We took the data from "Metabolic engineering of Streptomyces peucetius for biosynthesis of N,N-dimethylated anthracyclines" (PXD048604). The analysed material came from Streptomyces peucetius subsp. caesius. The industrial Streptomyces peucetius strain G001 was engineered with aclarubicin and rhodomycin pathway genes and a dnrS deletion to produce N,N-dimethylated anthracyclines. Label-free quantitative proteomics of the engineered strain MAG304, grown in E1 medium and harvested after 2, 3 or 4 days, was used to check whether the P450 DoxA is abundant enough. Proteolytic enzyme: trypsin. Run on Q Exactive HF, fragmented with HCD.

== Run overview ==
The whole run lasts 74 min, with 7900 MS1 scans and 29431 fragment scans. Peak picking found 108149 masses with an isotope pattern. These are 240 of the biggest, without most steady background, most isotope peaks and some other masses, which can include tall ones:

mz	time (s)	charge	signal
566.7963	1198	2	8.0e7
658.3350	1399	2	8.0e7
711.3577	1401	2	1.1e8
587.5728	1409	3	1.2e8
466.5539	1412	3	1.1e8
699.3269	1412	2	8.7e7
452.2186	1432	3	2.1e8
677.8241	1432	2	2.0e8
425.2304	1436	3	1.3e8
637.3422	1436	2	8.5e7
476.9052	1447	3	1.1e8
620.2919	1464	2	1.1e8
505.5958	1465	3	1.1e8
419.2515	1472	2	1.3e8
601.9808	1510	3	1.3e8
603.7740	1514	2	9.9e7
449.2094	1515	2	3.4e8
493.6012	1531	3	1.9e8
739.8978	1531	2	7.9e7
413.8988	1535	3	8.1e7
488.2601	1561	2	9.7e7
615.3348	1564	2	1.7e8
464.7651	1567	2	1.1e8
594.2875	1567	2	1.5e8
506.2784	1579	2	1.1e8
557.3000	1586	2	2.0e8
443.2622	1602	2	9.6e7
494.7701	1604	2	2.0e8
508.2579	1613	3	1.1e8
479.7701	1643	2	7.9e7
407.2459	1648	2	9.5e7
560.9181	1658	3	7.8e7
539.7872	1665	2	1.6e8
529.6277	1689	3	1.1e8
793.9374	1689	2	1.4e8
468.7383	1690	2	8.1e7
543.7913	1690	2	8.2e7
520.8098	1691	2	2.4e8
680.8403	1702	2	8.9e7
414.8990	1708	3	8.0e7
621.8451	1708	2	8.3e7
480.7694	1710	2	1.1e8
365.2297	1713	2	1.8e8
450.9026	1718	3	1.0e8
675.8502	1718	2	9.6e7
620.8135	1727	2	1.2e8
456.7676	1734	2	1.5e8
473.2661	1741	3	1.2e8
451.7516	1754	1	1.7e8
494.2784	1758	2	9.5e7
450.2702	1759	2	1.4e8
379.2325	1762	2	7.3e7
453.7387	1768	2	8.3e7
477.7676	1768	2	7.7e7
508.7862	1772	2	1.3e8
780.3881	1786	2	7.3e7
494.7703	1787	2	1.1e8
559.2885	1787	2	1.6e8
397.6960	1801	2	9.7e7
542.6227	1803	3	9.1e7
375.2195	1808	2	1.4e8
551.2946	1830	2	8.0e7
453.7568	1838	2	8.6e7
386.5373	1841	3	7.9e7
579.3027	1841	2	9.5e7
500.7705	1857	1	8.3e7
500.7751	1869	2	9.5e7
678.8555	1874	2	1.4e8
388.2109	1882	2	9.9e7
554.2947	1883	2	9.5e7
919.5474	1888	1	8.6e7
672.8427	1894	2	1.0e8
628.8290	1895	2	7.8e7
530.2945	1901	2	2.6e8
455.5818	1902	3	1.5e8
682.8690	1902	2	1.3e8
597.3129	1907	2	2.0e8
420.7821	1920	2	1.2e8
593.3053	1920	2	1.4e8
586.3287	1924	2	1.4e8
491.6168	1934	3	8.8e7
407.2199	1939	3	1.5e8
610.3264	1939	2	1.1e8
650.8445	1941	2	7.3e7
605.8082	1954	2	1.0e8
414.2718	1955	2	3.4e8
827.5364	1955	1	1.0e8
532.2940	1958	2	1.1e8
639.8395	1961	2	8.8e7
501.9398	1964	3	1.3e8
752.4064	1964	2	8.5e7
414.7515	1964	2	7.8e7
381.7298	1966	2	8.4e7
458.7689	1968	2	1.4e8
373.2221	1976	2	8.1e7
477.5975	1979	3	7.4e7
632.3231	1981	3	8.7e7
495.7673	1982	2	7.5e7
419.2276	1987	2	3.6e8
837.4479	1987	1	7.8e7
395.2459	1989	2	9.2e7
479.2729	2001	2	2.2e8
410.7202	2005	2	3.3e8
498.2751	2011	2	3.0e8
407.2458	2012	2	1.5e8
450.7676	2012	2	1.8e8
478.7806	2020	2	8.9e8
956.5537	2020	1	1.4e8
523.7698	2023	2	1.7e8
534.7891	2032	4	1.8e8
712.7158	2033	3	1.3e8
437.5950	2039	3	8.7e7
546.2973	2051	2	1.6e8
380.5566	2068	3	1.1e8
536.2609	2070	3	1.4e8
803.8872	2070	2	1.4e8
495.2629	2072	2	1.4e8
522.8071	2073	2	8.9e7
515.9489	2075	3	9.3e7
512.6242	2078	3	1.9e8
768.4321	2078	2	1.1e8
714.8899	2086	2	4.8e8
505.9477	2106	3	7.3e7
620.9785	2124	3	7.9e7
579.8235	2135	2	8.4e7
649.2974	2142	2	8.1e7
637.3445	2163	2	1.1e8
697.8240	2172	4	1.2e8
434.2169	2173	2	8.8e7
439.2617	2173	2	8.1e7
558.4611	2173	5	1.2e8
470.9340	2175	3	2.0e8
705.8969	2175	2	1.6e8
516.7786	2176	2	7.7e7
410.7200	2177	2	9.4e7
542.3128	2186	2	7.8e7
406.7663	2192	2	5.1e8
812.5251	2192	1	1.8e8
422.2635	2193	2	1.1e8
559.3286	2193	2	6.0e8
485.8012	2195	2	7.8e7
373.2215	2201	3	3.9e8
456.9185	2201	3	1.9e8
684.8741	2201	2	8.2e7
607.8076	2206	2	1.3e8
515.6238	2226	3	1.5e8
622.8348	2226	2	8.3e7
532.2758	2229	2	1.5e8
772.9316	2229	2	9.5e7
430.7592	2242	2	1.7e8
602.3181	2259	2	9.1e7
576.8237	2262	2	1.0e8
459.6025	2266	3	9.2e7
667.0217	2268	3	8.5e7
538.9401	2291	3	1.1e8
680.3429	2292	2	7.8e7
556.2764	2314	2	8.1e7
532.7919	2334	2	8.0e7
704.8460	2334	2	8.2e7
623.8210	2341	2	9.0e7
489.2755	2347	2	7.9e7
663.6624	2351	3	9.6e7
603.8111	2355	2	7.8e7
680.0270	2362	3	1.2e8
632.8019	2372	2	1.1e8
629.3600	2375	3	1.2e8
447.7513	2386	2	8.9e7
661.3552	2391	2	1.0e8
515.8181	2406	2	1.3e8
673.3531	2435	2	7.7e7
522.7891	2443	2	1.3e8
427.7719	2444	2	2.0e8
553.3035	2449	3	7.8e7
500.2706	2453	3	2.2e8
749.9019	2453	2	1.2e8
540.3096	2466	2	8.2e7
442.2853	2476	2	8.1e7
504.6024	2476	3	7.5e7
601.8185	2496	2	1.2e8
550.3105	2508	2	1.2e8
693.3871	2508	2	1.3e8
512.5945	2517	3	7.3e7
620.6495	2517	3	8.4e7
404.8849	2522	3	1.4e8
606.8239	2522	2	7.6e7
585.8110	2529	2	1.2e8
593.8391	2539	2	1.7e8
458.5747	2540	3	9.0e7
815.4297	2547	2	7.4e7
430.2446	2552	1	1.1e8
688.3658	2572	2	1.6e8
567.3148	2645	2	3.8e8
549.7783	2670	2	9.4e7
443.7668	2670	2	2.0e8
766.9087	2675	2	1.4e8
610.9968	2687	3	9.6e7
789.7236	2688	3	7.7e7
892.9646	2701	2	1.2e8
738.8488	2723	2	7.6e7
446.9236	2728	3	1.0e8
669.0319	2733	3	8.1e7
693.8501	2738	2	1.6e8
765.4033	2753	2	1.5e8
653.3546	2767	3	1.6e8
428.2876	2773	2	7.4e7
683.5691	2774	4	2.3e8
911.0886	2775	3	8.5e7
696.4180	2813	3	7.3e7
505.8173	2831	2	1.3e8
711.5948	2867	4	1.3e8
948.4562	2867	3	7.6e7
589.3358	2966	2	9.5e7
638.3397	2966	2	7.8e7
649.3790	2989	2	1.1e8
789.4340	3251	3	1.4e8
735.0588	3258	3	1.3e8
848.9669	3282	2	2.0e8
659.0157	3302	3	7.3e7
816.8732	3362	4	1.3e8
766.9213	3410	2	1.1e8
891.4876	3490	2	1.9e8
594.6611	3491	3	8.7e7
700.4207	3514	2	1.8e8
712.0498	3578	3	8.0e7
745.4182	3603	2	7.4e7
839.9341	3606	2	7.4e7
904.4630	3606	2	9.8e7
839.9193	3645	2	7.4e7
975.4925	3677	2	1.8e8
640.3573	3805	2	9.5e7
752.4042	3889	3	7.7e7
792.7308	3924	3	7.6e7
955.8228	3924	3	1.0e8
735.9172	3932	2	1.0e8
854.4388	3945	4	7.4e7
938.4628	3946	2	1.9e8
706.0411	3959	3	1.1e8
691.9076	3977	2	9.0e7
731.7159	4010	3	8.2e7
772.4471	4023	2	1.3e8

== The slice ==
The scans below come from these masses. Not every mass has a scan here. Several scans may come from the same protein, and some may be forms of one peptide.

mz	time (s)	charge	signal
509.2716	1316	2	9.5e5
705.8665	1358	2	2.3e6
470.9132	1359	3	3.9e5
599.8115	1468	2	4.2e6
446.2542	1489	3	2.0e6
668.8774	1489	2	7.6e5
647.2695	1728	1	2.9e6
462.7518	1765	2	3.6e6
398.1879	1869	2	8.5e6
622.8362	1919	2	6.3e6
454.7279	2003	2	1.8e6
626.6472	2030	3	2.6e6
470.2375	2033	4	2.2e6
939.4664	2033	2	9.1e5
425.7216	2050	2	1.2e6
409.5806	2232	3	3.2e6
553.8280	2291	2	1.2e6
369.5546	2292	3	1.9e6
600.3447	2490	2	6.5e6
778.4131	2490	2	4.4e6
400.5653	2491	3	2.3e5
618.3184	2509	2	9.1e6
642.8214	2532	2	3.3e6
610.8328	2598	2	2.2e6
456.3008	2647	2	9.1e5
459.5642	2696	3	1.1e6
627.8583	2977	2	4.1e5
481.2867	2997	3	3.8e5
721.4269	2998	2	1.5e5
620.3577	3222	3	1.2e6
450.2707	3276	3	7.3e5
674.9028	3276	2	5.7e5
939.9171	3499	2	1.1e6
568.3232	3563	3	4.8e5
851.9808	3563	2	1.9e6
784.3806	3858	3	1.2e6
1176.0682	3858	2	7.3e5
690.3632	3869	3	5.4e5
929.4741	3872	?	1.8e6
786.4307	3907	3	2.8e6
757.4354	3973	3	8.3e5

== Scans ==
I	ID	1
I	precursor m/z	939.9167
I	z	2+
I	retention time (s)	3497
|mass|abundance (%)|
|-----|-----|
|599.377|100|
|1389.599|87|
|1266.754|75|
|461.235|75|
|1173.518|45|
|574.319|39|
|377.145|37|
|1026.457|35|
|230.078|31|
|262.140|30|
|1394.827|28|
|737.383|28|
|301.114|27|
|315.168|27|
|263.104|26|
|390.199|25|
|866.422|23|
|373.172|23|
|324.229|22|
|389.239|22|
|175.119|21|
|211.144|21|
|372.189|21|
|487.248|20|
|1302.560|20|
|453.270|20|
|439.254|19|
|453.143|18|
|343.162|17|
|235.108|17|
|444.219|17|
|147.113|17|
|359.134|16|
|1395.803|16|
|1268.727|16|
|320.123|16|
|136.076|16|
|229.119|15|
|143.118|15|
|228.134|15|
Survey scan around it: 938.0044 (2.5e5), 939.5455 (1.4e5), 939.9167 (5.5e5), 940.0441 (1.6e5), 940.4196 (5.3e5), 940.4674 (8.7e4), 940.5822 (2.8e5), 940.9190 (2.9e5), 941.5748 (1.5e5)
Likeliest peptide: FDGGISEFC[Carbamidomethyl]EYLAQDK (very strong)
Fragment ions:
147.113	y1
262.140	y2
390.199	y3
461.235	y4
574.319	y5
737.383	y6
866.422	y7
1026.457	y8
1173.518	y9
1302.560	y10
1389.599	y11
263.104	b2
320.123	b3
377.145	b4
372.189	y3-H2O
373.172	y3-NH3
359.134	b4-H2O
235.108	a2
228.134	GGI internal
230.078	DGG internal
315.168	GGIS internal
343.162	DGGI internal
453.143	C[Carbamidomethyl]EY internal
136.076	imm(Y)

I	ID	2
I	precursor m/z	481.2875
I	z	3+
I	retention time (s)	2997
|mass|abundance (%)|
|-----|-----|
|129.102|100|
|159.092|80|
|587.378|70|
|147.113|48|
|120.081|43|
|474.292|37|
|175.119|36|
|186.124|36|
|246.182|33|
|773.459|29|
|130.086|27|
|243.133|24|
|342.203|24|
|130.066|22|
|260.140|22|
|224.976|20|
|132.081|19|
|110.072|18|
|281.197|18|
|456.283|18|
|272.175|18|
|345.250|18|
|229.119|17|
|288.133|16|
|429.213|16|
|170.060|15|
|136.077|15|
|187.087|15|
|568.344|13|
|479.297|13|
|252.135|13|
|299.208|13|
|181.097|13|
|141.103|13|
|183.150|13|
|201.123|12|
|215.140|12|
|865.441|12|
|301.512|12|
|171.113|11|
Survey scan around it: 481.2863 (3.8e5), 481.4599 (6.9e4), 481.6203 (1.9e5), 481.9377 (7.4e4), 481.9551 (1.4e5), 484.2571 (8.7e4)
Likeliest peptide: GKLPTATWIEVVK (very strong)
Fragment ions:
147.113	y1
246.182	y2
345.250	y3
474.292	y4
587.378	y5
773.459	y6
186.124	b2
299.208	b3
568.344	b6
129.102	y1-H2O
130.086	y1-NH3
456.283	y4-H2O
281.197	b3-H2O
141.103	b3-H2O 2+
479.297	b5-H2O
201.123	EV-CO internal
215.140	IE-CO internal
229.119	EV internal
243.133	IE internal
260.140	TW-CO internal
288.133	TW internal
342.203	IEV internal
429.213	WIE internal
159.092	imm(W)

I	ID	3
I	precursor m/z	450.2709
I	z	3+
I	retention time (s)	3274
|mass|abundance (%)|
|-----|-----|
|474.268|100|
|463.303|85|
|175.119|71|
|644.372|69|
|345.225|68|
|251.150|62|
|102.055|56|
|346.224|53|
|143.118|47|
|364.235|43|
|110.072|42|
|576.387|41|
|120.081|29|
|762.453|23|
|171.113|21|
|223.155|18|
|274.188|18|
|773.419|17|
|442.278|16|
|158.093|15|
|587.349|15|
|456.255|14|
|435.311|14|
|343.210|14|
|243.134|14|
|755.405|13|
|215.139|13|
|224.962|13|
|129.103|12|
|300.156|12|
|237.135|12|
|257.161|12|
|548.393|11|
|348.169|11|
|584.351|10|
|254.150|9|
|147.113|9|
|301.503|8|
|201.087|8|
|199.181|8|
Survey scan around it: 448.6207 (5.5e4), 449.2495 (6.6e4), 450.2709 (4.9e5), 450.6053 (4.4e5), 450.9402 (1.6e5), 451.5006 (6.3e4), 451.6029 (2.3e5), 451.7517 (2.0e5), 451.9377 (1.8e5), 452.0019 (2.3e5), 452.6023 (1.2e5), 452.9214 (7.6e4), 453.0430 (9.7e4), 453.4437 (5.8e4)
Likeliest peptide: HLLVLEGLEAVR (very strong)
Fragment ions:
175.119	y1
274.188	y2
345.225	y3
474.268	y4
587.349	y5
644.372	y6
773.419	y7
251.150	b2
364.235	b3
463.303	b4
576.387	b5
762.453	b7
158.093	y1-NH3
257.161	y2-NH3
456.255	y4-H2O
755.405	y7-H2O
346.224	b3-H2O
223.155	a2
435.311	a4
548.393	a5
143.118	GL-CO internal
171.113	GL internal
201.087	EA internal
215.139	LE-CO internal
243.134	LE internal
300.156	LEG internal
102.055	imm(E)
110.072	imm(H)

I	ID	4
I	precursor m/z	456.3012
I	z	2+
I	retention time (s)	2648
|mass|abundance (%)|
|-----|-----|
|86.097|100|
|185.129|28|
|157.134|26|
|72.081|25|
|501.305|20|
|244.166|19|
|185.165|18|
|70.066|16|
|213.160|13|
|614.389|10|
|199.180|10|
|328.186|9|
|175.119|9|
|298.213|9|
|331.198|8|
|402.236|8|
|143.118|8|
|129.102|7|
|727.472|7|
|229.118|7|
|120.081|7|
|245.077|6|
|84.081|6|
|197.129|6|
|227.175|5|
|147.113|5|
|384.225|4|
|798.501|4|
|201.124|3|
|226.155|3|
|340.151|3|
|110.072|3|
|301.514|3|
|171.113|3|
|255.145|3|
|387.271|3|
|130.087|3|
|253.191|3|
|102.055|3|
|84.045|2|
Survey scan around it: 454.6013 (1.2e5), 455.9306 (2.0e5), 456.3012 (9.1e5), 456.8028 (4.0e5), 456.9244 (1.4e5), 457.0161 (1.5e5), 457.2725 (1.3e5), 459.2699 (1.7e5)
Likeliest peptide: LAVLGLTPK (moderate) / LALVGLTPK (very weak)
The peaks leave doubt about the order of one residue pair.
Fragment ions (first sequence):
147.113	y1
244.166	y2
727.472	y7
798.501	y8
185.129	b2
129.102	y1-H2O
130.087	y1-NH3
226.155	y2-H2O
328.186	y3-NH3
157.134	a2
143.118	AV-CO internal
171.113	AV internal
185.165	VL-CO internal
213.160	VL internal
70.066	imm(P)
72.081	imm(V)
84.081	imm(K-NH3)
86.097	imm(L/I)

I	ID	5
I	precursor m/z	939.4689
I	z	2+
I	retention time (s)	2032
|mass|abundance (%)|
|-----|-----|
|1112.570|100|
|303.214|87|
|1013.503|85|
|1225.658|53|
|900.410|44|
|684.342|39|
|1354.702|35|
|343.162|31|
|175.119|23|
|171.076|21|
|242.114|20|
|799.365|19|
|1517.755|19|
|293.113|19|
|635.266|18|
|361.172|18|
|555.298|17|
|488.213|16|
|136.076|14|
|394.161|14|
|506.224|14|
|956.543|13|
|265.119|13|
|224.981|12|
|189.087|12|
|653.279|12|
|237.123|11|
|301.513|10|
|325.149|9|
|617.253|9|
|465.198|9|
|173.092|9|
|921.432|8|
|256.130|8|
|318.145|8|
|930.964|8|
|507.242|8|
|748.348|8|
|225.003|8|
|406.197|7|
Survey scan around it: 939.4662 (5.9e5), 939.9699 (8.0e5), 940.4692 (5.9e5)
Likeliest peptide: STATYEIVITDEHDKR (very strong)
Fragment ions:
175.119	y1
303.214	y2
555.298	y4
684.342	y5
799.365	y6
900.410	y7
1013.503	y8
1112.570	y9
1225.658	y10
1354.702	y11
1517.755	y12
189.087	b2
361.172	b4
653.279	b6
171.076	b2-H2O
242.114	b3-H2O
343.162	b4-H2O
506.224	b5-H2O
635.266	b6-H2O
748.348	b7-H2O
173.092	TA internal
237.123	TY-CO internal
265.119	TY internal
293.113	YE internal
394.161	TYE internal
406.197	YEI internal
465.198	ATYE internal
507.242	TYEI internal
136.076	imm(Y)

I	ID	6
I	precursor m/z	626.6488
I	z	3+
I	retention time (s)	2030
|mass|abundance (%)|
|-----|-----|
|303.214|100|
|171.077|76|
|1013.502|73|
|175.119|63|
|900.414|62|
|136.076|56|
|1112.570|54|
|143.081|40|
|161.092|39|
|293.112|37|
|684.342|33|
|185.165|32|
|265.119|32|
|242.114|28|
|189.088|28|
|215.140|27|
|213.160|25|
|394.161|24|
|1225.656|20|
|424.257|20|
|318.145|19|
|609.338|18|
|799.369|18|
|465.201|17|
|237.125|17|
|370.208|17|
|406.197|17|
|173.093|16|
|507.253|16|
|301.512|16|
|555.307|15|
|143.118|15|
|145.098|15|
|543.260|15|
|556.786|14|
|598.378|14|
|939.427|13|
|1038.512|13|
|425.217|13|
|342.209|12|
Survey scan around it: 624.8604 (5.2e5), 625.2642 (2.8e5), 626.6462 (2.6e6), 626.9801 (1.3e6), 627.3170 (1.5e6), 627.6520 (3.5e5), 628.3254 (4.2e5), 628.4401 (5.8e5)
Same neutral mass as scan 5, at another charge and at about the same time. Recurring here: scan 5's y1, y2, y5, y6, y7, y8, y9 and y10.
Likeliest peptide: STATYEIVITDEHDKR (very strong)
Fragment ions:
175.119	y1
303.214	y2
684.342	y5
799.369	y6
900.414	y7
1013.502	y8
507.253	y8 2+
1112.570	y9
556.786	y9 2+
1225.656	y10
189.088	b2
171.077	b2-H2O
242.114	b3-H2O
161.092	a2
145.098	TA-CO internal
173.093	TA internal
185.165	IV-CO internal
213.160	IV internal
215.140	IT internal
237.125	TY-CO internal
265.119	TY internal
293.112	YE internal
394.161	TYE internal
406.197	YEI internal
465.201	ATYE internal
136.076	imm(Y)

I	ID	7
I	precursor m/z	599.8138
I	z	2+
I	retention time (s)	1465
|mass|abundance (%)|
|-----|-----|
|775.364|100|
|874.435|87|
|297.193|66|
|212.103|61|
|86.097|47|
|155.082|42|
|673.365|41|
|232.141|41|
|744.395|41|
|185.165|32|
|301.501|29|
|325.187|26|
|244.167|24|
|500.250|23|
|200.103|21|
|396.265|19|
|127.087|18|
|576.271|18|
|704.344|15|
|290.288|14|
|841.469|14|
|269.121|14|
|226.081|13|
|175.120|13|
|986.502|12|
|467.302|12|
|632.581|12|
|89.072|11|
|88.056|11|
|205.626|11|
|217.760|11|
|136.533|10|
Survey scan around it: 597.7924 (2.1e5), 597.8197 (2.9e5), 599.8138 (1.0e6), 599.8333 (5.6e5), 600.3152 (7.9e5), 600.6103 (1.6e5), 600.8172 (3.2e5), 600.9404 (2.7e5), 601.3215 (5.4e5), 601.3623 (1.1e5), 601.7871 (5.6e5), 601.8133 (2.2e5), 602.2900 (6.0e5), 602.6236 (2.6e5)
Likeliest peptide: GPGLVAQTQDGR (very strong)
Fragment ions:
175.120	y1
232.141	y2
576.271	y5
704.344	y6
775.364	y7
874.435	y8
155.082	b2
212.103	b3
325.187	b4
127.087	a2
297.193	a4
200.103	AQ internal
86.097	imm(L/I)

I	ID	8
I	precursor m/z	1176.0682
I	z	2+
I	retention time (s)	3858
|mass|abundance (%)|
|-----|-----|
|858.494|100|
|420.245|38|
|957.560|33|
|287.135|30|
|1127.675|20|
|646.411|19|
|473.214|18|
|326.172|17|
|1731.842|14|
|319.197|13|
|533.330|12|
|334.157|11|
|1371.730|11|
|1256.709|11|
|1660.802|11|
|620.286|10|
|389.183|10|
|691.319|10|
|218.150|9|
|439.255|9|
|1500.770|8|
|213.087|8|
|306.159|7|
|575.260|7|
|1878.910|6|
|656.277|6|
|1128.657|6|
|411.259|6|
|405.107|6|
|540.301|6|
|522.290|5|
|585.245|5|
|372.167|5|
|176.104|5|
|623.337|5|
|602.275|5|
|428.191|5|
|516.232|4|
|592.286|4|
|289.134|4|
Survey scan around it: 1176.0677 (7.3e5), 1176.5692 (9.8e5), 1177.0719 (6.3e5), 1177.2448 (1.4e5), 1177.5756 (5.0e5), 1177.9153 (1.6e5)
Likeliest peptide: TGQWFAC[Carbamidomethyl]EDEGIVPDLITTAK (very strong)
Fragment ions:
218.150	y2
319.197	y3
420.245	y4
533.330	y5
646.411	y6
858.494	y8
957.560	y9
1127.675	y11
1256.709	y12
1371.730	y13
1500.770	y14
1660.802	y15
1731.842	y16
1878.910	y17
287.135	b3
473.214	b4
620.286	b5
691.319	b6
602.275	b5-H2O
592.286	a5
213.087	PD internal
306.159	WF-CO internal
326.172	PDL internal
334.157	WF internal
372.167	GQW internal
405.107	C[Carbamidomethyl]ED internal
439.255	PDLI internal
540.301	PDLIT internal

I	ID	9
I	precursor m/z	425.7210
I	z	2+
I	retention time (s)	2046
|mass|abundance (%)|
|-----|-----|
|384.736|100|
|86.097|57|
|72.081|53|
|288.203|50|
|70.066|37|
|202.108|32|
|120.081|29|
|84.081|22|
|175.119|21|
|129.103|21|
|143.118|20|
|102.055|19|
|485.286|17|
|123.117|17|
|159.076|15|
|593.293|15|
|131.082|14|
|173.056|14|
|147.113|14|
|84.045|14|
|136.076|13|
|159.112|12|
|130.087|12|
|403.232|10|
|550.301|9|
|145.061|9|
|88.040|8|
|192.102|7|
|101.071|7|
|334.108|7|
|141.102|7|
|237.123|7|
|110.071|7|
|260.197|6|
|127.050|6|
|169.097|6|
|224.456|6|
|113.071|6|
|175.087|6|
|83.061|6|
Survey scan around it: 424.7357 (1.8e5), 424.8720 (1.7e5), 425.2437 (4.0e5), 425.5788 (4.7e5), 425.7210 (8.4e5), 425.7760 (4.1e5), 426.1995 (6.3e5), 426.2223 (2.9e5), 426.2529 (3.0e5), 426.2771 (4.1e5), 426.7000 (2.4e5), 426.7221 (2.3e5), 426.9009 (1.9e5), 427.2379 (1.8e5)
Likeliest peptide: ASVSDMLK (very strong)
Fragment ions:
147.113	y1
260.197	y2
593.293	y5
159.076	b2
129.103	y1-H2O
130.087	y1-NH3
131.082	a2
334.108	SDM internal
72.081	imm(V)
84.081	imm(K-NH3)
86.097	imm(L/I)
88.040	imm(D)

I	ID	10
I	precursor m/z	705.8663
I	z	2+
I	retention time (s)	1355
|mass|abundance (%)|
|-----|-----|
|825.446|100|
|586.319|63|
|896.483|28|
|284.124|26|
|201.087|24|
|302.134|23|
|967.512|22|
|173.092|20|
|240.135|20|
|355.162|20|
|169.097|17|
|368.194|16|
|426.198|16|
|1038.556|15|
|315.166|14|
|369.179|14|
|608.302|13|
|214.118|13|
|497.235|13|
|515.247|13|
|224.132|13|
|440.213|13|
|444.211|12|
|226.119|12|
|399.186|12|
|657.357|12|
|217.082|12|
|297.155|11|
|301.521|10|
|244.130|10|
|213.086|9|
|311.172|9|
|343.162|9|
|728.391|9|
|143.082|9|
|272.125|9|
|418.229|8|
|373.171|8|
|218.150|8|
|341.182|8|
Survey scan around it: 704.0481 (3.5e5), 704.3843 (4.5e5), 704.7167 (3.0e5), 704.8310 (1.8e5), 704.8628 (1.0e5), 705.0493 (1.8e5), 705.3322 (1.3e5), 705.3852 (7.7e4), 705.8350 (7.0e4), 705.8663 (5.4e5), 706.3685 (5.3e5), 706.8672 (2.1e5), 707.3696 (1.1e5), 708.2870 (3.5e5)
Likeliest peptide: AETAAAAPAAPAAEAK (very strong)
Fragment ions:
218.150	y2
418.229	y4
586.319	y6
657.357	y7
728.391	y8
825.446	y9
896.483	y10
967.512	y11
1038.556	y12
201.087	b2
302.134	b3
373.171	b4
444.211	b5
515.247	b6
284.124	b3-H2O
355.162	b4-H2O
426.198	b5-H2O
497.235	b6-H2O
173.092	a2
143.082	AA internal
169.097	AP internal
214.118	AAA internal
226.119	TAA-H2O internal
240.135	AAP internal
244.130	TAA internal
272.125	AAE internal
311.172	AAAP internal
315.166	TAAA internal
343.162	AAEA internal
369.179	PAAE internal
440.213	PAAEA internal

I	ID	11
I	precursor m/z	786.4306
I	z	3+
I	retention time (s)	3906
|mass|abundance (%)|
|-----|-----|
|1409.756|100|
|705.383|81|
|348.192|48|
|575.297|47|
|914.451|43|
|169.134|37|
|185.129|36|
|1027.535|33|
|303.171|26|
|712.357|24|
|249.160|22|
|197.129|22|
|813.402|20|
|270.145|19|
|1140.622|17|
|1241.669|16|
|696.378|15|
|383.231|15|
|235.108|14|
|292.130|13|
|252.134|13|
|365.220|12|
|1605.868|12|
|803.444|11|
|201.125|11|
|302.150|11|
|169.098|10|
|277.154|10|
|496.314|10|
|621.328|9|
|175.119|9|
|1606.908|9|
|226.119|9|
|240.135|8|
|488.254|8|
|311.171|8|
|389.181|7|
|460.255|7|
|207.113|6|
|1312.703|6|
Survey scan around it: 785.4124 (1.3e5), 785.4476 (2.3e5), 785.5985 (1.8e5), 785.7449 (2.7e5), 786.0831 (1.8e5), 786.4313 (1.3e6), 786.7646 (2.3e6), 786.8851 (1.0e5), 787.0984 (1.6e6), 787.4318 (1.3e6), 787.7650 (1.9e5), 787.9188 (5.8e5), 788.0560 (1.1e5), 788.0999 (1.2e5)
Likeliest peptide: IAYLSGFPVPATLLTTHPTMAR (very strong)
Fragment ions:
175.119	y1
575.297	y5
712.357	y6
813.402	y7
914.451	y8
1027.535	y9
1140.622	y10
1241.669	y11
1312.703	y12
1409.756	y13
705.383	y13 2+
1605.868	y15
803.444	y15 2+
185.129	b2
348.192	b3
696.378	y13-H2O 2+
169.098	PA internal
169.134	PV-CO internal
197.129	PV internal
201.125	LS internal
207.113	AY-CO internal
235.108	AY internal
249.160	YL-CO internal
252.134	PAT-H2O internal
270.145	PAT internal
277.154	YL internal
292.130	SGF internal
302.150	GFP internal
365.220	PVPA internal
383.231	PATL internal
389.181	SGFP internal
496.314	PATLL internal

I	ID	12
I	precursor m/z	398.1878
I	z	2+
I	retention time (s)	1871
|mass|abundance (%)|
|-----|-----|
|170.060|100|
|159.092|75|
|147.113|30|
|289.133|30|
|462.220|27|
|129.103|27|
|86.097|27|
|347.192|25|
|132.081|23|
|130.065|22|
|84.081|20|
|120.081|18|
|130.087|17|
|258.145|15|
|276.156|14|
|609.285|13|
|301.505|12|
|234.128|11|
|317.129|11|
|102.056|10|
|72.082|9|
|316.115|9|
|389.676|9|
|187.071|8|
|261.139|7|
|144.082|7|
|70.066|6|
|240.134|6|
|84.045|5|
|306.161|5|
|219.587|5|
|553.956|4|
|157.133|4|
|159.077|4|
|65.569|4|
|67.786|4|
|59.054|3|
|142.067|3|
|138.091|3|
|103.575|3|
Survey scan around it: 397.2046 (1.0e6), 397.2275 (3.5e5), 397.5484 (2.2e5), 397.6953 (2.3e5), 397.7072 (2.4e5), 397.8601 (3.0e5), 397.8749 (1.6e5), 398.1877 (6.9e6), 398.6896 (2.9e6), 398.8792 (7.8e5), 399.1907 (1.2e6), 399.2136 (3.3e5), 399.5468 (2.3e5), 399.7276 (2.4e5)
Likeliest peptide: TNGTQM[Oxidation]K (very weak)
Fragment ions:
147.113	y1
129.103	y1-H2O
130.087	y1-NH3
389.676	p-NH3 2+
84.045	imm(Q-NH3)
84.081	imm(K-NH3)

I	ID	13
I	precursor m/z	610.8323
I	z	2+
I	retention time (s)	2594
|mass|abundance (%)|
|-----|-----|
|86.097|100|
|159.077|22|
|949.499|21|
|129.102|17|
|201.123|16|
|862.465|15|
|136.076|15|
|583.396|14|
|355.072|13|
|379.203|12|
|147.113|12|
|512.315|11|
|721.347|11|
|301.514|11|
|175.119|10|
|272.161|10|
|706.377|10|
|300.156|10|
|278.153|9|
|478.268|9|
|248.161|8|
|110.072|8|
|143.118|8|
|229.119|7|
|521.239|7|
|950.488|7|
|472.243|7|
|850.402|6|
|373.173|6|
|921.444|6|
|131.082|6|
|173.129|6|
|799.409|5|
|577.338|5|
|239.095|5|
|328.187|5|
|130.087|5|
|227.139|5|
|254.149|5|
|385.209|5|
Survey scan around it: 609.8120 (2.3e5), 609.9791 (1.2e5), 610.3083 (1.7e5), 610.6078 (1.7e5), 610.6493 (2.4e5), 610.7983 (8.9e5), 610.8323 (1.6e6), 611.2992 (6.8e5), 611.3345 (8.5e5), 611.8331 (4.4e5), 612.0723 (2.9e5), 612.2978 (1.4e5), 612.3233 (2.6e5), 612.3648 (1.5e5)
Likeliest peptide: TGLSGVEVVMTK (very strong)
Fragment ions:
147.113	y1
248.161	y2
379.203	y3
478.268	y4
577.338	y5
706.377	y6
862.465	y8
949.499	y9
159.077	b2
272.161	b3
129.102	y1-H2O
130.087	y1-NH3
254.149	b3-H2O
131.082	a2
173.129	LS-CO internal
201.123	LS internal
229.119	VE internal
328.187	VEV internal
373.173	SGVE internal
385.209	GVEV internal
86.097	imm(L/I)

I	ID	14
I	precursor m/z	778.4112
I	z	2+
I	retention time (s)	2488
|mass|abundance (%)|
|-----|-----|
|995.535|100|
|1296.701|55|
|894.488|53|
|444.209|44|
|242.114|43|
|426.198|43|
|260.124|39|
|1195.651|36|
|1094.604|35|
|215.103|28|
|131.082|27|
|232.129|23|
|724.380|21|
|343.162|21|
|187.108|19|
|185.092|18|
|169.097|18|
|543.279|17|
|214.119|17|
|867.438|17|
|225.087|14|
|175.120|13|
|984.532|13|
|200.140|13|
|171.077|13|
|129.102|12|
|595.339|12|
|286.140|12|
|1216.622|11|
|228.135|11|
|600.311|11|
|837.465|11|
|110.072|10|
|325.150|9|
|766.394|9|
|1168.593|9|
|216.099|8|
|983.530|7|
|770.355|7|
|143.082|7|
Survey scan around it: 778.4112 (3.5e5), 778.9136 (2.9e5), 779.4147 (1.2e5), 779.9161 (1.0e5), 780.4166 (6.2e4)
Likeliest peptide: ADVDAVAQAIGPAAER picked at isotope +2 (weak) / AAAEEGAVATTPLQAR (very weak)
The fragments do not clearly separate these candidates.
Fragment ions (first sequence):
175.120	y1
543.279	y5
600.311	y6
983.530	y10
286.140	b3
770.355	b8
894.488	y9-H2O
984.532	y10 13C

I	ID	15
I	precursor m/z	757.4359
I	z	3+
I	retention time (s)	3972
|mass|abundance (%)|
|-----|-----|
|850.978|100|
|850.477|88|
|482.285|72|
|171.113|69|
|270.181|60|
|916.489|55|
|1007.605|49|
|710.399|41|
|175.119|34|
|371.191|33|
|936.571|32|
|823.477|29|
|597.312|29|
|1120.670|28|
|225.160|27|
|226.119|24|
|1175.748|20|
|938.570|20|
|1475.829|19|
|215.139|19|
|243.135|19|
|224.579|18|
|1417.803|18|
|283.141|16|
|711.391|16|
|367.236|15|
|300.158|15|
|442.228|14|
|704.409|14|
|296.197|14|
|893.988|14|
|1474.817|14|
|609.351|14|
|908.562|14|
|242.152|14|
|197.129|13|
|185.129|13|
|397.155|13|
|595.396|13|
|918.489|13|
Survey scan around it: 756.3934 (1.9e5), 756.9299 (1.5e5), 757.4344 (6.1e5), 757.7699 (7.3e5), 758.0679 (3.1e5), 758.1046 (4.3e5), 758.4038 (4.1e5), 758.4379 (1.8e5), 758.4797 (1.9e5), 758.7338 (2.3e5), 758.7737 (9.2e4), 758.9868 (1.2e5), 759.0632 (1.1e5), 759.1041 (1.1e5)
Likeliest peptide: VAVLTSPGAGPAELALLLDGIHR (very strong)
Fragment ions:
175.119	y1
482.285	y4
597.312	y5
710.399	y6
823.477	y7
936.571	y8
1007.605	y9
1120.670	y10
1417.803	y13
1474.817	y14
850.477	y17 2+
893.988	y18 2+
171.113	b2
270.181	b3
185.129	LA internal
197.129	LT-H2O internal
215.139	LT internal
226.119	PGA internal
243.135	EL internal
283.141	PGAG internal
850.978	y17 2+ 13C
1475.829	y14 13C

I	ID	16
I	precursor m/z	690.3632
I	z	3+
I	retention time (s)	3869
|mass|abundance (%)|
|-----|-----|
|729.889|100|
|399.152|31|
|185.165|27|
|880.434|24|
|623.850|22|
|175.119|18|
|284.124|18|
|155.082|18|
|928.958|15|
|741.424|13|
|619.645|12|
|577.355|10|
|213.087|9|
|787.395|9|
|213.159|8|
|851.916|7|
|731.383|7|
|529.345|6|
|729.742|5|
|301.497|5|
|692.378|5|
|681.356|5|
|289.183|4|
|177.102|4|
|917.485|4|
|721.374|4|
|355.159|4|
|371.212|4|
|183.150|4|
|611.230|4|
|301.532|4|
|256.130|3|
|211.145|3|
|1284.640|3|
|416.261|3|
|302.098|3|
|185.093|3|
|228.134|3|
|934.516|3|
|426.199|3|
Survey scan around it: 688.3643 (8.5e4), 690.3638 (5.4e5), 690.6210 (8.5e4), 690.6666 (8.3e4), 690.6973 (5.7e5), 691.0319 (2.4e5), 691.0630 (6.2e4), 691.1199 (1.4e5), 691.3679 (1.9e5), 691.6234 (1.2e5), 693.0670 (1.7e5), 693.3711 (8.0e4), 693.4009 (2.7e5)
Likeliest peptide: VLPGEDPDAAAVLEDVFRR (very strong)
Fragment ions:
175.119	y1
577.355	y4
289.183	y4 2+
692.378	y5
934.516	y7
623.850	y11 2+
681.356	y12 2+
729.889	y13 2+
787.395	y14 2+
851.916	y15 2+
880.434	y16 2+
928.958	y17 2+
619.645	y17 3+
213.159	b2
917.485	y7-NH3
721.374	y13-NH3 2+
185.165	a2
155.082	PG internal
183.150	LP-CO internal
185.093	DP-CO internal
211.145	LP internal
213.087	DP internal
284.124	PGE internal
302.098	GED internal
355.159	PDAA internal
399.152	PGED internal
426.199	PDAAA internal
611.230	PGEDPD internal

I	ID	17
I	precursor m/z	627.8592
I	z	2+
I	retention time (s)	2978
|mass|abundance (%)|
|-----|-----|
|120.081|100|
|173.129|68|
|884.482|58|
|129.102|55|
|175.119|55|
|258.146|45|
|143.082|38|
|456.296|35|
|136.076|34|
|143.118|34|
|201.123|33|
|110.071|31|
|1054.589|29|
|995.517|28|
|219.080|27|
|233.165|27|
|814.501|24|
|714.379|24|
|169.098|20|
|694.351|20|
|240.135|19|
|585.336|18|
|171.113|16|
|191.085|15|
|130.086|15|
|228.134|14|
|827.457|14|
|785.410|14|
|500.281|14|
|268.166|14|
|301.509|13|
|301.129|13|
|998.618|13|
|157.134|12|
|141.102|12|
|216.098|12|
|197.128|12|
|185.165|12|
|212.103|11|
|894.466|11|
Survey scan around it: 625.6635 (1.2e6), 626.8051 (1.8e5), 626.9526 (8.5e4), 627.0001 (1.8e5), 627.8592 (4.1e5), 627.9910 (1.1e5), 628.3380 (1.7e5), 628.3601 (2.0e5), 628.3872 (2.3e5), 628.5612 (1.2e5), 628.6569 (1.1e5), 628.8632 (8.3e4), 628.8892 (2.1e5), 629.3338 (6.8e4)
Likeliest peptide: SIGLGLEEPLAR (very strong)
Fragment ions:
175.119	y1
456.296	y4
585.336	y5
714.379	y6
827.457	y7
884.482	y8
1054.589	y10
201.123	b2
258.146	b3
240.135	b3-H2O
173.129	a2
228.134	GLG internal

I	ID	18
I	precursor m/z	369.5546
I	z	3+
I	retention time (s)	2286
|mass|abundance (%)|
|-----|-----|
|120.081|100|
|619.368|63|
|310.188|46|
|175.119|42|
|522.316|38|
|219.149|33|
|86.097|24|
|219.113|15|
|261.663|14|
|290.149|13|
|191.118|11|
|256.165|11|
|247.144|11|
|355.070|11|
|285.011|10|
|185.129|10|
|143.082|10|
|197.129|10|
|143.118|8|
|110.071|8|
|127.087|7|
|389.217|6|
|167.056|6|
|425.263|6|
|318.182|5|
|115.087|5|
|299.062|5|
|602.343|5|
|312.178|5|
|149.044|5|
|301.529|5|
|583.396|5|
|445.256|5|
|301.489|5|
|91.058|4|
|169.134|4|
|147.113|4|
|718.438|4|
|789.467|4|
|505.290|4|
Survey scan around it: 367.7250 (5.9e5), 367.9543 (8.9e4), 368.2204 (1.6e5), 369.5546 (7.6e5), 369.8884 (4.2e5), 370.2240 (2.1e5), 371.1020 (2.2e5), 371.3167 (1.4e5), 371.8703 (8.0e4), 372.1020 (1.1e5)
Likeliest peptide: VFAAVPPLHR (very strong)
Fragment ions:
175.119	y1
312.178	y2
425.263	y3
522.316	y4
261.663	y4 2+
619.368	y5
310.188	y5 2+
718.438	y6
789.467	y7
247.144	b2
318.182	b3
389.217	b4
505.290	y4-NH3
602.343	y5-NH3
219.149	a2
115.087	AA-CO internal
143.082	AA internal
169.134	VP-CO internal
191.118	FA-CO internal
197.129	VP internal
219.113	FA internal
290.149	FAA internal
445.256	PPLH internal
86.097	imm(L/I)
110.071	imm(H)
120.081	imm(F)

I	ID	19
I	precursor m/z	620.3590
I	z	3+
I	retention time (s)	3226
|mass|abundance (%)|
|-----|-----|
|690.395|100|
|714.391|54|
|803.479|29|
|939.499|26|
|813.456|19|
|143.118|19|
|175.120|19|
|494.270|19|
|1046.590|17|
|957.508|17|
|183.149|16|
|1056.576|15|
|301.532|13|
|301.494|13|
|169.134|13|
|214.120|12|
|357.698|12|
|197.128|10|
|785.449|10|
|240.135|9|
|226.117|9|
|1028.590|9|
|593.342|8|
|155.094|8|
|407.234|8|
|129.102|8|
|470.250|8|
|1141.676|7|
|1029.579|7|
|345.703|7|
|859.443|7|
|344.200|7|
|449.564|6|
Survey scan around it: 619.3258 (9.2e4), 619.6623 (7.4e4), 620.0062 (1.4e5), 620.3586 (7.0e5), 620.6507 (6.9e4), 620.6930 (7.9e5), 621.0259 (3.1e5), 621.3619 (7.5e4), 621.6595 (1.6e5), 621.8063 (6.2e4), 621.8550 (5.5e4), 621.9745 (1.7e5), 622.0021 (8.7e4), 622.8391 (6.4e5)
Likeliest peptide: RTATVAGGVGSVLPVFTAR (strong)
Fragment ions:
175.120	y1
494.270	y4
593.342	y5
690.395	y6
345.703	y6 2+
803.479	y7
1046.590	y10
714.391	b8
357.698	b8 2+
813.456	b9
407.234	b9 2+
957.508	b11
1056.576	b12
1028.590	y10-H2O
1029.579	y10-NH3
939.499	b11-H2O
470.250	b11-H2O 2+
169.134	PV-CO internal
197.128	PV internal
214.120	GGV internal
344.200	PVF internal

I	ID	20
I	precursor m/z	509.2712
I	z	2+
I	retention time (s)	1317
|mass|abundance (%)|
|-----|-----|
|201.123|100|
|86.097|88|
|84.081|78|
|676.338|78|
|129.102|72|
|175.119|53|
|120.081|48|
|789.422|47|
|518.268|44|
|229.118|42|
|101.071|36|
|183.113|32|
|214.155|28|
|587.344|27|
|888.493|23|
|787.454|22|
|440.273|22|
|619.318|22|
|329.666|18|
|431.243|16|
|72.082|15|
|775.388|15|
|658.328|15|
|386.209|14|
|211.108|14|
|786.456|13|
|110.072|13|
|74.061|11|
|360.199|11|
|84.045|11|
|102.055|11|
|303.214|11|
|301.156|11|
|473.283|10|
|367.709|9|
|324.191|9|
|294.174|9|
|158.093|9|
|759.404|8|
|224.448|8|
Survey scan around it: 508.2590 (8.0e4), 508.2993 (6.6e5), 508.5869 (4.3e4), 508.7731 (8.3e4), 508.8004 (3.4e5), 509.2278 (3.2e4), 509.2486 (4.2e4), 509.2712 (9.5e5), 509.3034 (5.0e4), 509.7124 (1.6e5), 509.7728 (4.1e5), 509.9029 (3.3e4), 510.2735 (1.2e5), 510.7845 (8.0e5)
Likeliest peptide: EVLGTSAANR (very strong)
Fragment ions:
175.119	y1
360.199	y3
518.268	y5
619.318	y6
676.338	y7
789.422	y8
888.493	y9
229.118	b2
158.093	y1-NH3
301.156	y6-H2O 2+
329.666	y7-H2O 2+
386.209	y8-H2O 2+
211.108	b2-H2O
324.191	b3-H2O
102.055	a1
201.123	a2
72.082	imm(V)
74.061	imm(T)
84.045	imm(E-H2O)
86.097	imm(L/I)

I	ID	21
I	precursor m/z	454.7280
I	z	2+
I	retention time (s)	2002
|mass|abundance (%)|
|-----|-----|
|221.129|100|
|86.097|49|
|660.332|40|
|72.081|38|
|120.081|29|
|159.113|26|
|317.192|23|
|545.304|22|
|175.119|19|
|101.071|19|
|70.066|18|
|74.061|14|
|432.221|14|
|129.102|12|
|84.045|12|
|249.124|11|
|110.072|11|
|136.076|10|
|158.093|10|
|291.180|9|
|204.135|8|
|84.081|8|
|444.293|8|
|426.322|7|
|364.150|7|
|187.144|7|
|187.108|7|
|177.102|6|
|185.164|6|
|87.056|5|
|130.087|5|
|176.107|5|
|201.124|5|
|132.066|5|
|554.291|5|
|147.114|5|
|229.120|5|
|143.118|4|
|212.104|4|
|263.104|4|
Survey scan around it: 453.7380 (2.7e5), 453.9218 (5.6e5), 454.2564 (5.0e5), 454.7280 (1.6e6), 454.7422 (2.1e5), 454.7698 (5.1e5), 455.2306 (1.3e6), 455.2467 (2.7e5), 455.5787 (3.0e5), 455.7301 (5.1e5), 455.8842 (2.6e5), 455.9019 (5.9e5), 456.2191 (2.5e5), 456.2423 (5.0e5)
Likeliest peptide: TFDIDAAR (very strong)
Fragment ions:
175.119	y1
317.192	y3
432.221	y4
545.304	y5
660.332	y6
249.124	b2
364.150	b3
158.093	y1-NH3
74.061	a1
221.129	a2
201.124	DI-CO internal
229.120	DI internal
263.104	FD internal
86.097	imm(L/I)
120.081	imm(F)

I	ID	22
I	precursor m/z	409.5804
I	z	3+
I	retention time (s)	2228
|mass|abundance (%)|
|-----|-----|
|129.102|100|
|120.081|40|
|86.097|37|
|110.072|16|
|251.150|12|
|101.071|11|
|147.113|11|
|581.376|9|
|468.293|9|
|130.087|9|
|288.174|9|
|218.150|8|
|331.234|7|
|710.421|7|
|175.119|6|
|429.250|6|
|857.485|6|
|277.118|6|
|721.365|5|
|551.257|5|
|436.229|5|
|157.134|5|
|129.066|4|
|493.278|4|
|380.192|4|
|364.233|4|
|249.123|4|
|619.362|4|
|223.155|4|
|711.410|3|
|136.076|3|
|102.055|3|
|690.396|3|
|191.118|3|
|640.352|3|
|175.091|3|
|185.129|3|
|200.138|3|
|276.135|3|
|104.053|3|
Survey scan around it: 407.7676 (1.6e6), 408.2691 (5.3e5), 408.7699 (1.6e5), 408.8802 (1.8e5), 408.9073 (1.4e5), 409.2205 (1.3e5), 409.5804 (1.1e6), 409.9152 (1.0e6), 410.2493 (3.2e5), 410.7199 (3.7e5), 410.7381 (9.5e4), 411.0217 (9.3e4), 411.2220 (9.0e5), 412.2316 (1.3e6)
Likeliest peptide: LKGAFELHLAK (very strong)
Fragment ions:
147.113	y1
218.150	y2
331.234	y3
468.293	y4
581.376	y5
710.421	y6
857.485	y7
429.250	y7 2+
493.278	y9 2+
129.102	y1-H2O
130.087	y1-NH3
200.138	y2-H2O
101.071	GA-CO internal
129.066	GA internal
157.134	LA-CO internal
185.129	LA internal
223.155	LH-CO internal
249.123	FE-CO internal
251.150	LH internal
276.135	GAF internal
277.118	FE internal
364.233	LHL internal
380.192	ELH internal
86.097	imm(L/I)
102.055	imm(E)
110.072	imm(H)
120.081	imm(F)

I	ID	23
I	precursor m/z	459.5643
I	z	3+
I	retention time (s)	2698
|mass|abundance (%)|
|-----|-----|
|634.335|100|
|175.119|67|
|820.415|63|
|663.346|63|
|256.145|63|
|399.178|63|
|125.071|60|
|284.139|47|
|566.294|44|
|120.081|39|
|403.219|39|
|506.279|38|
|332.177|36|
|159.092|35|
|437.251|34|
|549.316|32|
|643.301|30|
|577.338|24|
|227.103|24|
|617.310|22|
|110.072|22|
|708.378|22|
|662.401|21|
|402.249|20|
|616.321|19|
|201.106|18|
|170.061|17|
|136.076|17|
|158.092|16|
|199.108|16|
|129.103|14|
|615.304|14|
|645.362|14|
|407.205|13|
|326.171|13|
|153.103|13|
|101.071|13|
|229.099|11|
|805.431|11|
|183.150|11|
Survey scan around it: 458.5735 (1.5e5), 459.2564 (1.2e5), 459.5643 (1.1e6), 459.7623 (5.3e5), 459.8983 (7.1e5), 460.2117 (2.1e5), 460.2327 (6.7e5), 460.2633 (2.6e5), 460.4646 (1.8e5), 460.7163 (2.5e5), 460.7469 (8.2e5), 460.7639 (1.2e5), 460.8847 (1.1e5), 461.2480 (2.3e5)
Likeliest peptide: HGFGPFAPEVYR (very strong)
Fragment ions:
175.119	y1
437.251	y3
566.294	y4
663.346	y5
332.177	y5 2+
399.178	b4
643.301	b6
158.092	y1-NH3
615.304	a6
326.171	PEV internal
110.072	imm(H)
120.081	imm(F)
136.076	imm(Y)

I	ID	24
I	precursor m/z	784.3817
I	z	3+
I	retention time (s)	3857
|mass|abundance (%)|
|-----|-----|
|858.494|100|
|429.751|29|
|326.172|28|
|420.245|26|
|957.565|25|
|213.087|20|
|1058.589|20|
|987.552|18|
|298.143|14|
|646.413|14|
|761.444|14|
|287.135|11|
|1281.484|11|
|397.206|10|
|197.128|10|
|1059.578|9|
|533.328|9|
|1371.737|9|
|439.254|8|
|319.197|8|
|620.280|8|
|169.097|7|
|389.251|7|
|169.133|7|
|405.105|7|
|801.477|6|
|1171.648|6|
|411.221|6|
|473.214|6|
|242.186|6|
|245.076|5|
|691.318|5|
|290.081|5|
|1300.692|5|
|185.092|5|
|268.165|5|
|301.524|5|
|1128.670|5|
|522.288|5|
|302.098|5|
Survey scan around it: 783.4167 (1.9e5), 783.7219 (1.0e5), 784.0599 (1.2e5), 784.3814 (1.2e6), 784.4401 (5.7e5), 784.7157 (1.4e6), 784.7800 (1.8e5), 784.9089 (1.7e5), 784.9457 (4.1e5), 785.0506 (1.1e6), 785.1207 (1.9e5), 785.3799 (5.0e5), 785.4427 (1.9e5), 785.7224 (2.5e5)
Same neutral mass as scan 8, in a different charge state and at about the same time. Shared peaks include scan 8's b6, y3, y4, y5, y6, y8, y9 and y13.
Likeliest peptide: TGQWFAC[Carbamidomethyl]EDEGIVPDLITTAK (very strong)
Fragment ions:
319.197	y3
420.245	y4
533.328	y5
646.413	y6
761.444	y7
858.494	y8
429.751	y8 2+
957.565	y9
1371.737	y13
287.135	b3
473.214	b4
620.280	b5
691.318	b6
1281.484	b11
169.133	VP-CO internal
185.092	PD-CO internal
197.128	VP internal
213.087	PD internal
245.076	ED internal
290.081	C[Carbamidomethyl]E internal
302.098	DEG internal
326.172	PDL internal
405.105	C[Carbamidomethyl]ED internal
439.254	PDLI internal

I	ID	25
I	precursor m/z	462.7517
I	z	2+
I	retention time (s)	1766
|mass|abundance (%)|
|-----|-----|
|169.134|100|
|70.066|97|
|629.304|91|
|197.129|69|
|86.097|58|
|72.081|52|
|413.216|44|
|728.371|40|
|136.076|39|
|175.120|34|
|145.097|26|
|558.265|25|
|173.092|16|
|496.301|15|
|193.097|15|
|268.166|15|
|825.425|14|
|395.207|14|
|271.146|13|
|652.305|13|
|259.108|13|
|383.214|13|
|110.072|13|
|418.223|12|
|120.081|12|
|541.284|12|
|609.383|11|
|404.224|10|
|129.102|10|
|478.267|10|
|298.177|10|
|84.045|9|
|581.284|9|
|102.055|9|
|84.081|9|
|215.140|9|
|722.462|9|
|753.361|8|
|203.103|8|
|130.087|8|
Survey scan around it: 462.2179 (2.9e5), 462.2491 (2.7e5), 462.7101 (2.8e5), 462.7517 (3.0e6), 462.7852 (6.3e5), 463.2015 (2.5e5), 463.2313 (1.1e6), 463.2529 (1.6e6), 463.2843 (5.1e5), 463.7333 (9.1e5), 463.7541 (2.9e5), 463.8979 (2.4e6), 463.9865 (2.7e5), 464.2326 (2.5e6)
Likeliest peptide: VPVAYGYR (very strong)
Fragment ions:
175.120	y1
395.207	y3
558.265	y4
629.304	y5
728.371	y6
825.425	y7
413.216	y7 2+
197.129	b2
169.134	a2
268.166	PVA internal
70.066	imm(P)
72.081	imm(V)
136.076	imm(Y)

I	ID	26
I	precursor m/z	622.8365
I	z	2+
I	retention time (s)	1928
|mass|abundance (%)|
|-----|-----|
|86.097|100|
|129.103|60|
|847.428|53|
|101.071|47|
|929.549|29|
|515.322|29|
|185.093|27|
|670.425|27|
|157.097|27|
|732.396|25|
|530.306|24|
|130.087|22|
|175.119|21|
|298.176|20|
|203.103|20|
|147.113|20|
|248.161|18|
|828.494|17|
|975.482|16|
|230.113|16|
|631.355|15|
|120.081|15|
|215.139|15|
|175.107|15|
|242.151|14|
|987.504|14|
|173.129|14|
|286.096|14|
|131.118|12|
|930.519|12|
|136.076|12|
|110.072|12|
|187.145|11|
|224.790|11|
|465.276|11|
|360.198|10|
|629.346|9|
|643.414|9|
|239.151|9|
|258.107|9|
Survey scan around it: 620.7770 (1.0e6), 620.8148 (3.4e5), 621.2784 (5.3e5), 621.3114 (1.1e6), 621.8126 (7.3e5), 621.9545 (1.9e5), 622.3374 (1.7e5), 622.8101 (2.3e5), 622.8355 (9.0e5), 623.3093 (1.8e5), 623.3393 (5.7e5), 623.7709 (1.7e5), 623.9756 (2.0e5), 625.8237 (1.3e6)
Likeliest peptide: GVLQDTTGIQRG (very strong)
Fragment ions:
360.198	y3
530.306	y5
631.355	y6
732.396	y7
847.428	y8
975.482	y9
157.097	b2
129.103	a2
86.097	imm(L/I)
101.071	imm(Q)

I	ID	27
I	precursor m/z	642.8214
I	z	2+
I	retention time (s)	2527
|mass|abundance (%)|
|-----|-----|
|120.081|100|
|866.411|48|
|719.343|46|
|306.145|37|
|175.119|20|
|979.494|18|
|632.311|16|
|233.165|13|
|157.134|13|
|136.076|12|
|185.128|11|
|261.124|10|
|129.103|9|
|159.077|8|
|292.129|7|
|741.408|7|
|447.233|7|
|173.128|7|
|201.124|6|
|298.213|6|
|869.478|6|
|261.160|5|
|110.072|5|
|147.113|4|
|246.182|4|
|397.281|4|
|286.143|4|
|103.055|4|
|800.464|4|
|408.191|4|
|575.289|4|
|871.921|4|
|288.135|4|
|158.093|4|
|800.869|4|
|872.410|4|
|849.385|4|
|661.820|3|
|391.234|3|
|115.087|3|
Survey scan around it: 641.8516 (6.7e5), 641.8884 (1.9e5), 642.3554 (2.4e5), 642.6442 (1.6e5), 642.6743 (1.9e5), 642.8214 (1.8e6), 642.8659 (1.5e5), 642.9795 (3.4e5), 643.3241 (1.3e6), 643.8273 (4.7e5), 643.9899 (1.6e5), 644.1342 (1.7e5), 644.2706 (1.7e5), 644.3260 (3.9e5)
Likeliest peptide: TGFLFSGQGSQR (very strong)
Fragment ions:
175.119	y1
447.233	y4
575.289	y5
632.311	y6
719.343	y7
866.411	y8
979.494	y9
159.077	b2
306.145	b3
158.093	y1-NH3
849.385	y8-NH3
288.135	b3-H2O
233.165	FL-CO internal
261.160	FL internal
292.129	FSG internal
120.081	imm(F)

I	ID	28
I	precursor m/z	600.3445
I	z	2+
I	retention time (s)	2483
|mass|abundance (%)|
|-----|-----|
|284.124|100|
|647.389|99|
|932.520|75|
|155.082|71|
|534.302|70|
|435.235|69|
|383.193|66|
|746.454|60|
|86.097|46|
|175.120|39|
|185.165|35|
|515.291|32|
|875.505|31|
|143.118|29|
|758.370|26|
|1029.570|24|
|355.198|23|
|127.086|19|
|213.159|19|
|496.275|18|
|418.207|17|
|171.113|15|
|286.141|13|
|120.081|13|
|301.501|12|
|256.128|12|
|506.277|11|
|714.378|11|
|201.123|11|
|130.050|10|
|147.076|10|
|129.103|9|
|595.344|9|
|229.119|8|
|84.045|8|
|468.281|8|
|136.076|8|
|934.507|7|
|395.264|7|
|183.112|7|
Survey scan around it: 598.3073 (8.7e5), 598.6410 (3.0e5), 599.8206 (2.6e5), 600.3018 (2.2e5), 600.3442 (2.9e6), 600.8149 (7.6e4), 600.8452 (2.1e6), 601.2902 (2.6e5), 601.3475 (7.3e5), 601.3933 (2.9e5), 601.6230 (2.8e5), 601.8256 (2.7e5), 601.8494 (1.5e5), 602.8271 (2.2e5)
Likeliest peptide: VAPGEVIVPYR (very strong)
Fragment ions:
175.120	y1
435.235	y3
534.302	y4
647.389	y5
746.454	y6
875.505	y7
932.520	y8
1029.570	y9
515.291	y9 2+
171.113	b2
418.207	y3-NH3
506.277	y9-H2O 2+
143.118	a2
127.086	PG-CO internal
155.082	PG internal
185.165	VI-CO internal
201.123	EV-CO internal
213.159	VI internal
229.119	EV internal
284.124	PGE internal
286.141	GEV internal
383.193	PGEV internal
496.275	PGEVI internal
595.344	PGEVIV internal
84.045	imm(E-H2O)
86.097	imm(L/I)
136.076	imm(Y)

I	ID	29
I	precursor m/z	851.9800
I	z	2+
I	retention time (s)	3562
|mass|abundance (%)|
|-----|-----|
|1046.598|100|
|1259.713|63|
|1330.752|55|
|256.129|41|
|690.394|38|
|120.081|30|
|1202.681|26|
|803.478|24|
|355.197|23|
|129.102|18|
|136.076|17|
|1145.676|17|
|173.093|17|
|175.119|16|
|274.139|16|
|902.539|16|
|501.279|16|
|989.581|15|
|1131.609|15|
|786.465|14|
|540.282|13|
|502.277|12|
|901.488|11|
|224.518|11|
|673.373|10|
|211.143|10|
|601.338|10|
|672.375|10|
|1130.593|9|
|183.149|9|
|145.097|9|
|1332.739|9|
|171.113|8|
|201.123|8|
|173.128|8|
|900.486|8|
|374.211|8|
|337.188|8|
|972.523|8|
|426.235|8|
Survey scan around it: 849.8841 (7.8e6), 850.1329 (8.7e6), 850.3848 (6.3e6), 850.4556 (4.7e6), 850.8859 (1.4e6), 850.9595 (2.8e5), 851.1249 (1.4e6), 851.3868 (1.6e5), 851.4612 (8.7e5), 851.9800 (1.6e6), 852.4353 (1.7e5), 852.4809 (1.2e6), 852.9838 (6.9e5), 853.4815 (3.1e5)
Relative to scan 19, this peptide measures about 156.11 Da lighter. Recurring here: scan 19's y1, y6, y7 and y10. Shifted by that mass: scan 19's b12 to 900.486 (b11 here).
Likeliest peptide: TATVAGGVGSVLPVFTAR (very strong)
Fragment ions:
175.119	y1
690.394	y6
803.478	y7
902.539	y8
989.581	y9
1046.598	y10
1145.676	y11
1202.681	y12
1259.713	y13
1330.752	y14
173.093	b2
274.139	b3
900.486	b11
672.375	y6-H2O
673.373	y6-NH3
786.465	y7-NH3
256.129	b3-H2O
355.197	b4-H2O
426.235	b5-H2O
540.282	b7-H2O
145.097	a2
171.113	VA internal
173.128	TV-CO internal
183.149	LP-CO internal
201.123	TV internal
211.143	LP internal
120.081	imm(F)

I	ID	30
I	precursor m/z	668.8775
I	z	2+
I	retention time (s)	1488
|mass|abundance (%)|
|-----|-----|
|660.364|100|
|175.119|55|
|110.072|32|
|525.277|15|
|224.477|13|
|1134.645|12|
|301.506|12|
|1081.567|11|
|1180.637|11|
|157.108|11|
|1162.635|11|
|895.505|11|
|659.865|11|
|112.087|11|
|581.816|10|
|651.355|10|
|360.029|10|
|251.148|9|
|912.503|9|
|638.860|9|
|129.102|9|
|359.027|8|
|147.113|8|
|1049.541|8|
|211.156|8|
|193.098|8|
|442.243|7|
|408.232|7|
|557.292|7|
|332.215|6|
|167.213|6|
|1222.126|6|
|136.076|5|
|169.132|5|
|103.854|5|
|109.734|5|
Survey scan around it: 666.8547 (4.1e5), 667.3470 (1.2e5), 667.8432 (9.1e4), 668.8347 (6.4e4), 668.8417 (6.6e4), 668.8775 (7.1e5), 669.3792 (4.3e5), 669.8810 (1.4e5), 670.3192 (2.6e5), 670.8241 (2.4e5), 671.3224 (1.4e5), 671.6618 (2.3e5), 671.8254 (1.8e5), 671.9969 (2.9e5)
Likeliest peptide: RVGESIAQAHLR (very strong)
Fragment ions:
175.119	y1
895.505	y8
1081.567	y10
1180.637	y11
442.243	b4
912.503	b9
1049.541	b10
525.277	b10 2+
1162.635	b11
581.816	b11 2+
157.108	y1-H2O
408.232	y3-NH3
659.865	p-H2O 2+
660.364	p-NH3 2+
251.148	HL internal
110.072	imm(H)
112.087	imm(R-NH3)

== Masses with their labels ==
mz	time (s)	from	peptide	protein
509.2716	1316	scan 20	EVLGTSAANR	DNA topoisomerase (ATP-hydrolyzing) (A0ABY6IFD4)
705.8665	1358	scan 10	AETAAAAPAAPAAEAK	-
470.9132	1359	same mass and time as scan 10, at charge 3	AETAAAAPAAPAAEAK	-
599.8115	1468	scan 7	GPGLVAQTQDGR	DUF5336 domain-containing protein (A0ABY6I4C0)
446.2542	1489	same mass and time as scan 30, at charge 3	RVGESIAQAHLR	-
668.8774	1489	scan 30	RVGESIAQAHLR	-
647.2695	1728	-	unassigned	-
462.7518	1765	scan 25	VPVAYGYR	gabT
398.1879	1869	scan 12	TNGTQM[Oxidation]K (only a guess)	-
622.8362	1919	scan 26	GVLQDTTGIQRG	DUF5336 domain-containing protein (A0ABY6I4C0)
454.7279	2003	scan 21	TFDIDAAR	DNA topoisomerase (ATP-hydrolyzing) (A0ABY6IFD4)
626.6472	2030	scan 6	STATYEIVITDEHDKR	Hotdog fold thioesterase (A0ABY6I733)
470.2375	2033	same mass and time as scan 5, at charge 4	STATYEIVITDEHDKR	Hotdog fold thioesterase (A0ABY6I733)
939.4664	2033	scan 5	STATYEIVITDEHDKR	Hotdog fold thioesterase (A0ABY6I733)
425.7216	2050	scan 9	ASVSDMLK	DNA topoisomerase (ATP-hydrolyzing) (A0ABY6IFD4)
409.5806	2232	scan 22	LKGAFELHLAK	-
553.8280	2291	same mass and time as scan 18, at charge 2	VFAAVPPLHR	DNA topoisomerase (ATP-hydrolyzing) (A0ABY6IFD4)
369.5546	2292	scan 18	VFAAVPPLHR	DNA topoisomerase (ATP-hydrolyzing) (A0ABY6IFD4)
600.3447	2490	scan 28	VAPGEVIVPYR	-
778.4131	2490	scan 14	ADVDAVAQAIGPAAER picked at isotope +2 (only a guess)	-
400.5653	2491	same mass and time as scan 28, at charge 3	VAPGEVIVPYR	-
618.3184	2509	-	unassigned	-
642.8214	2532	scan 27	TGFLFSGQGSQR	-
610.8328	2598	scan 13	TGLSGVEVVMTK	DNA topoisomerase (ATP-hydrolyzing) (A0ABY6IFD4)
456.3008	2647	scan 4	LAVLGLTPK (uncertain)	-
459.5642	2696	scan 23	HGFGPFAPEVYR	gabT
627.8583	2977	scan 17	SIGLGLEEPLAR	-
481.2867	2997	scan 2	GKLPTATWIEVVK	-
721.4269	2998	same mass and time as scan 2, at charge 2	GKLPTATWIEVVK	-
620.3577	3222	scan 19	RTATVAGGVGSVLPVFTAR	gabT
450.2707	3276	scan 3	HLLVLEGLEAVR	DNA topoisomerase (ATP-hydrolyzing) (A0ABY6IFD4)
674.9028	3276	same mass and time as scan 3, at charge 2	HLLVLEGLEAVR	DNA topoisomerase (ATP-hydrolyzing) (A0ABY6IFD4)
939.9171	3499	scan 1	FDGGISEFC[Carbamidomethyl]EYLAQDK	DNA topoisomerase (ATP-hydrolyzing) (A0ABY6IFD4)
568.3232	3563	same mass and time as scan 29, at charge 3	TATVAGGVGSVLPVFTAR	gabT
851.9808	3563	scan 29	TATVAGGVGSVLPVFTAR	gabT
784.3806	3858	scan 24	TGQWFAC[Carbamidomethyl]EDEGIVPDLITTAK	gabT
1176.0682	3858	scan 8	TGQWFAC[Carbamidomethyl]EDEGIVPDLITTAK	gabT
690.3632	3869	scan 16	VLPGEDPDAAAVLEDVFRR	-
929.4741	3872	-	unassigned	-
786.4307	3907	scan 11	IAYLSGFPVPATLLTTHPTMAR	-
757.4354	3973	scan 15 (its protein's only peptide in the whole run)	VAVLTSPGAGPAELALLLDGIHR	cbiE (rests on one peptide)

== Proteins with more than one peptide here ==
- Scans 1, 3, 9, 13, 18, 20 and 21: 7 peptides of DNA topoisomerase (ATP-hydrolyzing) (OGH68_27810, A0ABY6IFD4). These scans cover residues 26-37, 102-113, 255-270, 394-403, 516-523, 541-548 and 586-595 of its 705 residues.
- Scans 7 and 26: 2 peptides of DUF5336 domain-containing protein (OGH68_10200, A0ABY6I4C0). These scans cover residues 255-266 and 268-279 of its 279 residues.
- Scans 8, 19, 23, 24, 25 and 29: 5 peptides of (S)-3-amino-2-methylpropionate transaminase (gabT, A0ABY6ICI4). These scans cover residues 26-44, 172-191 and 268-288 of its 444 residues.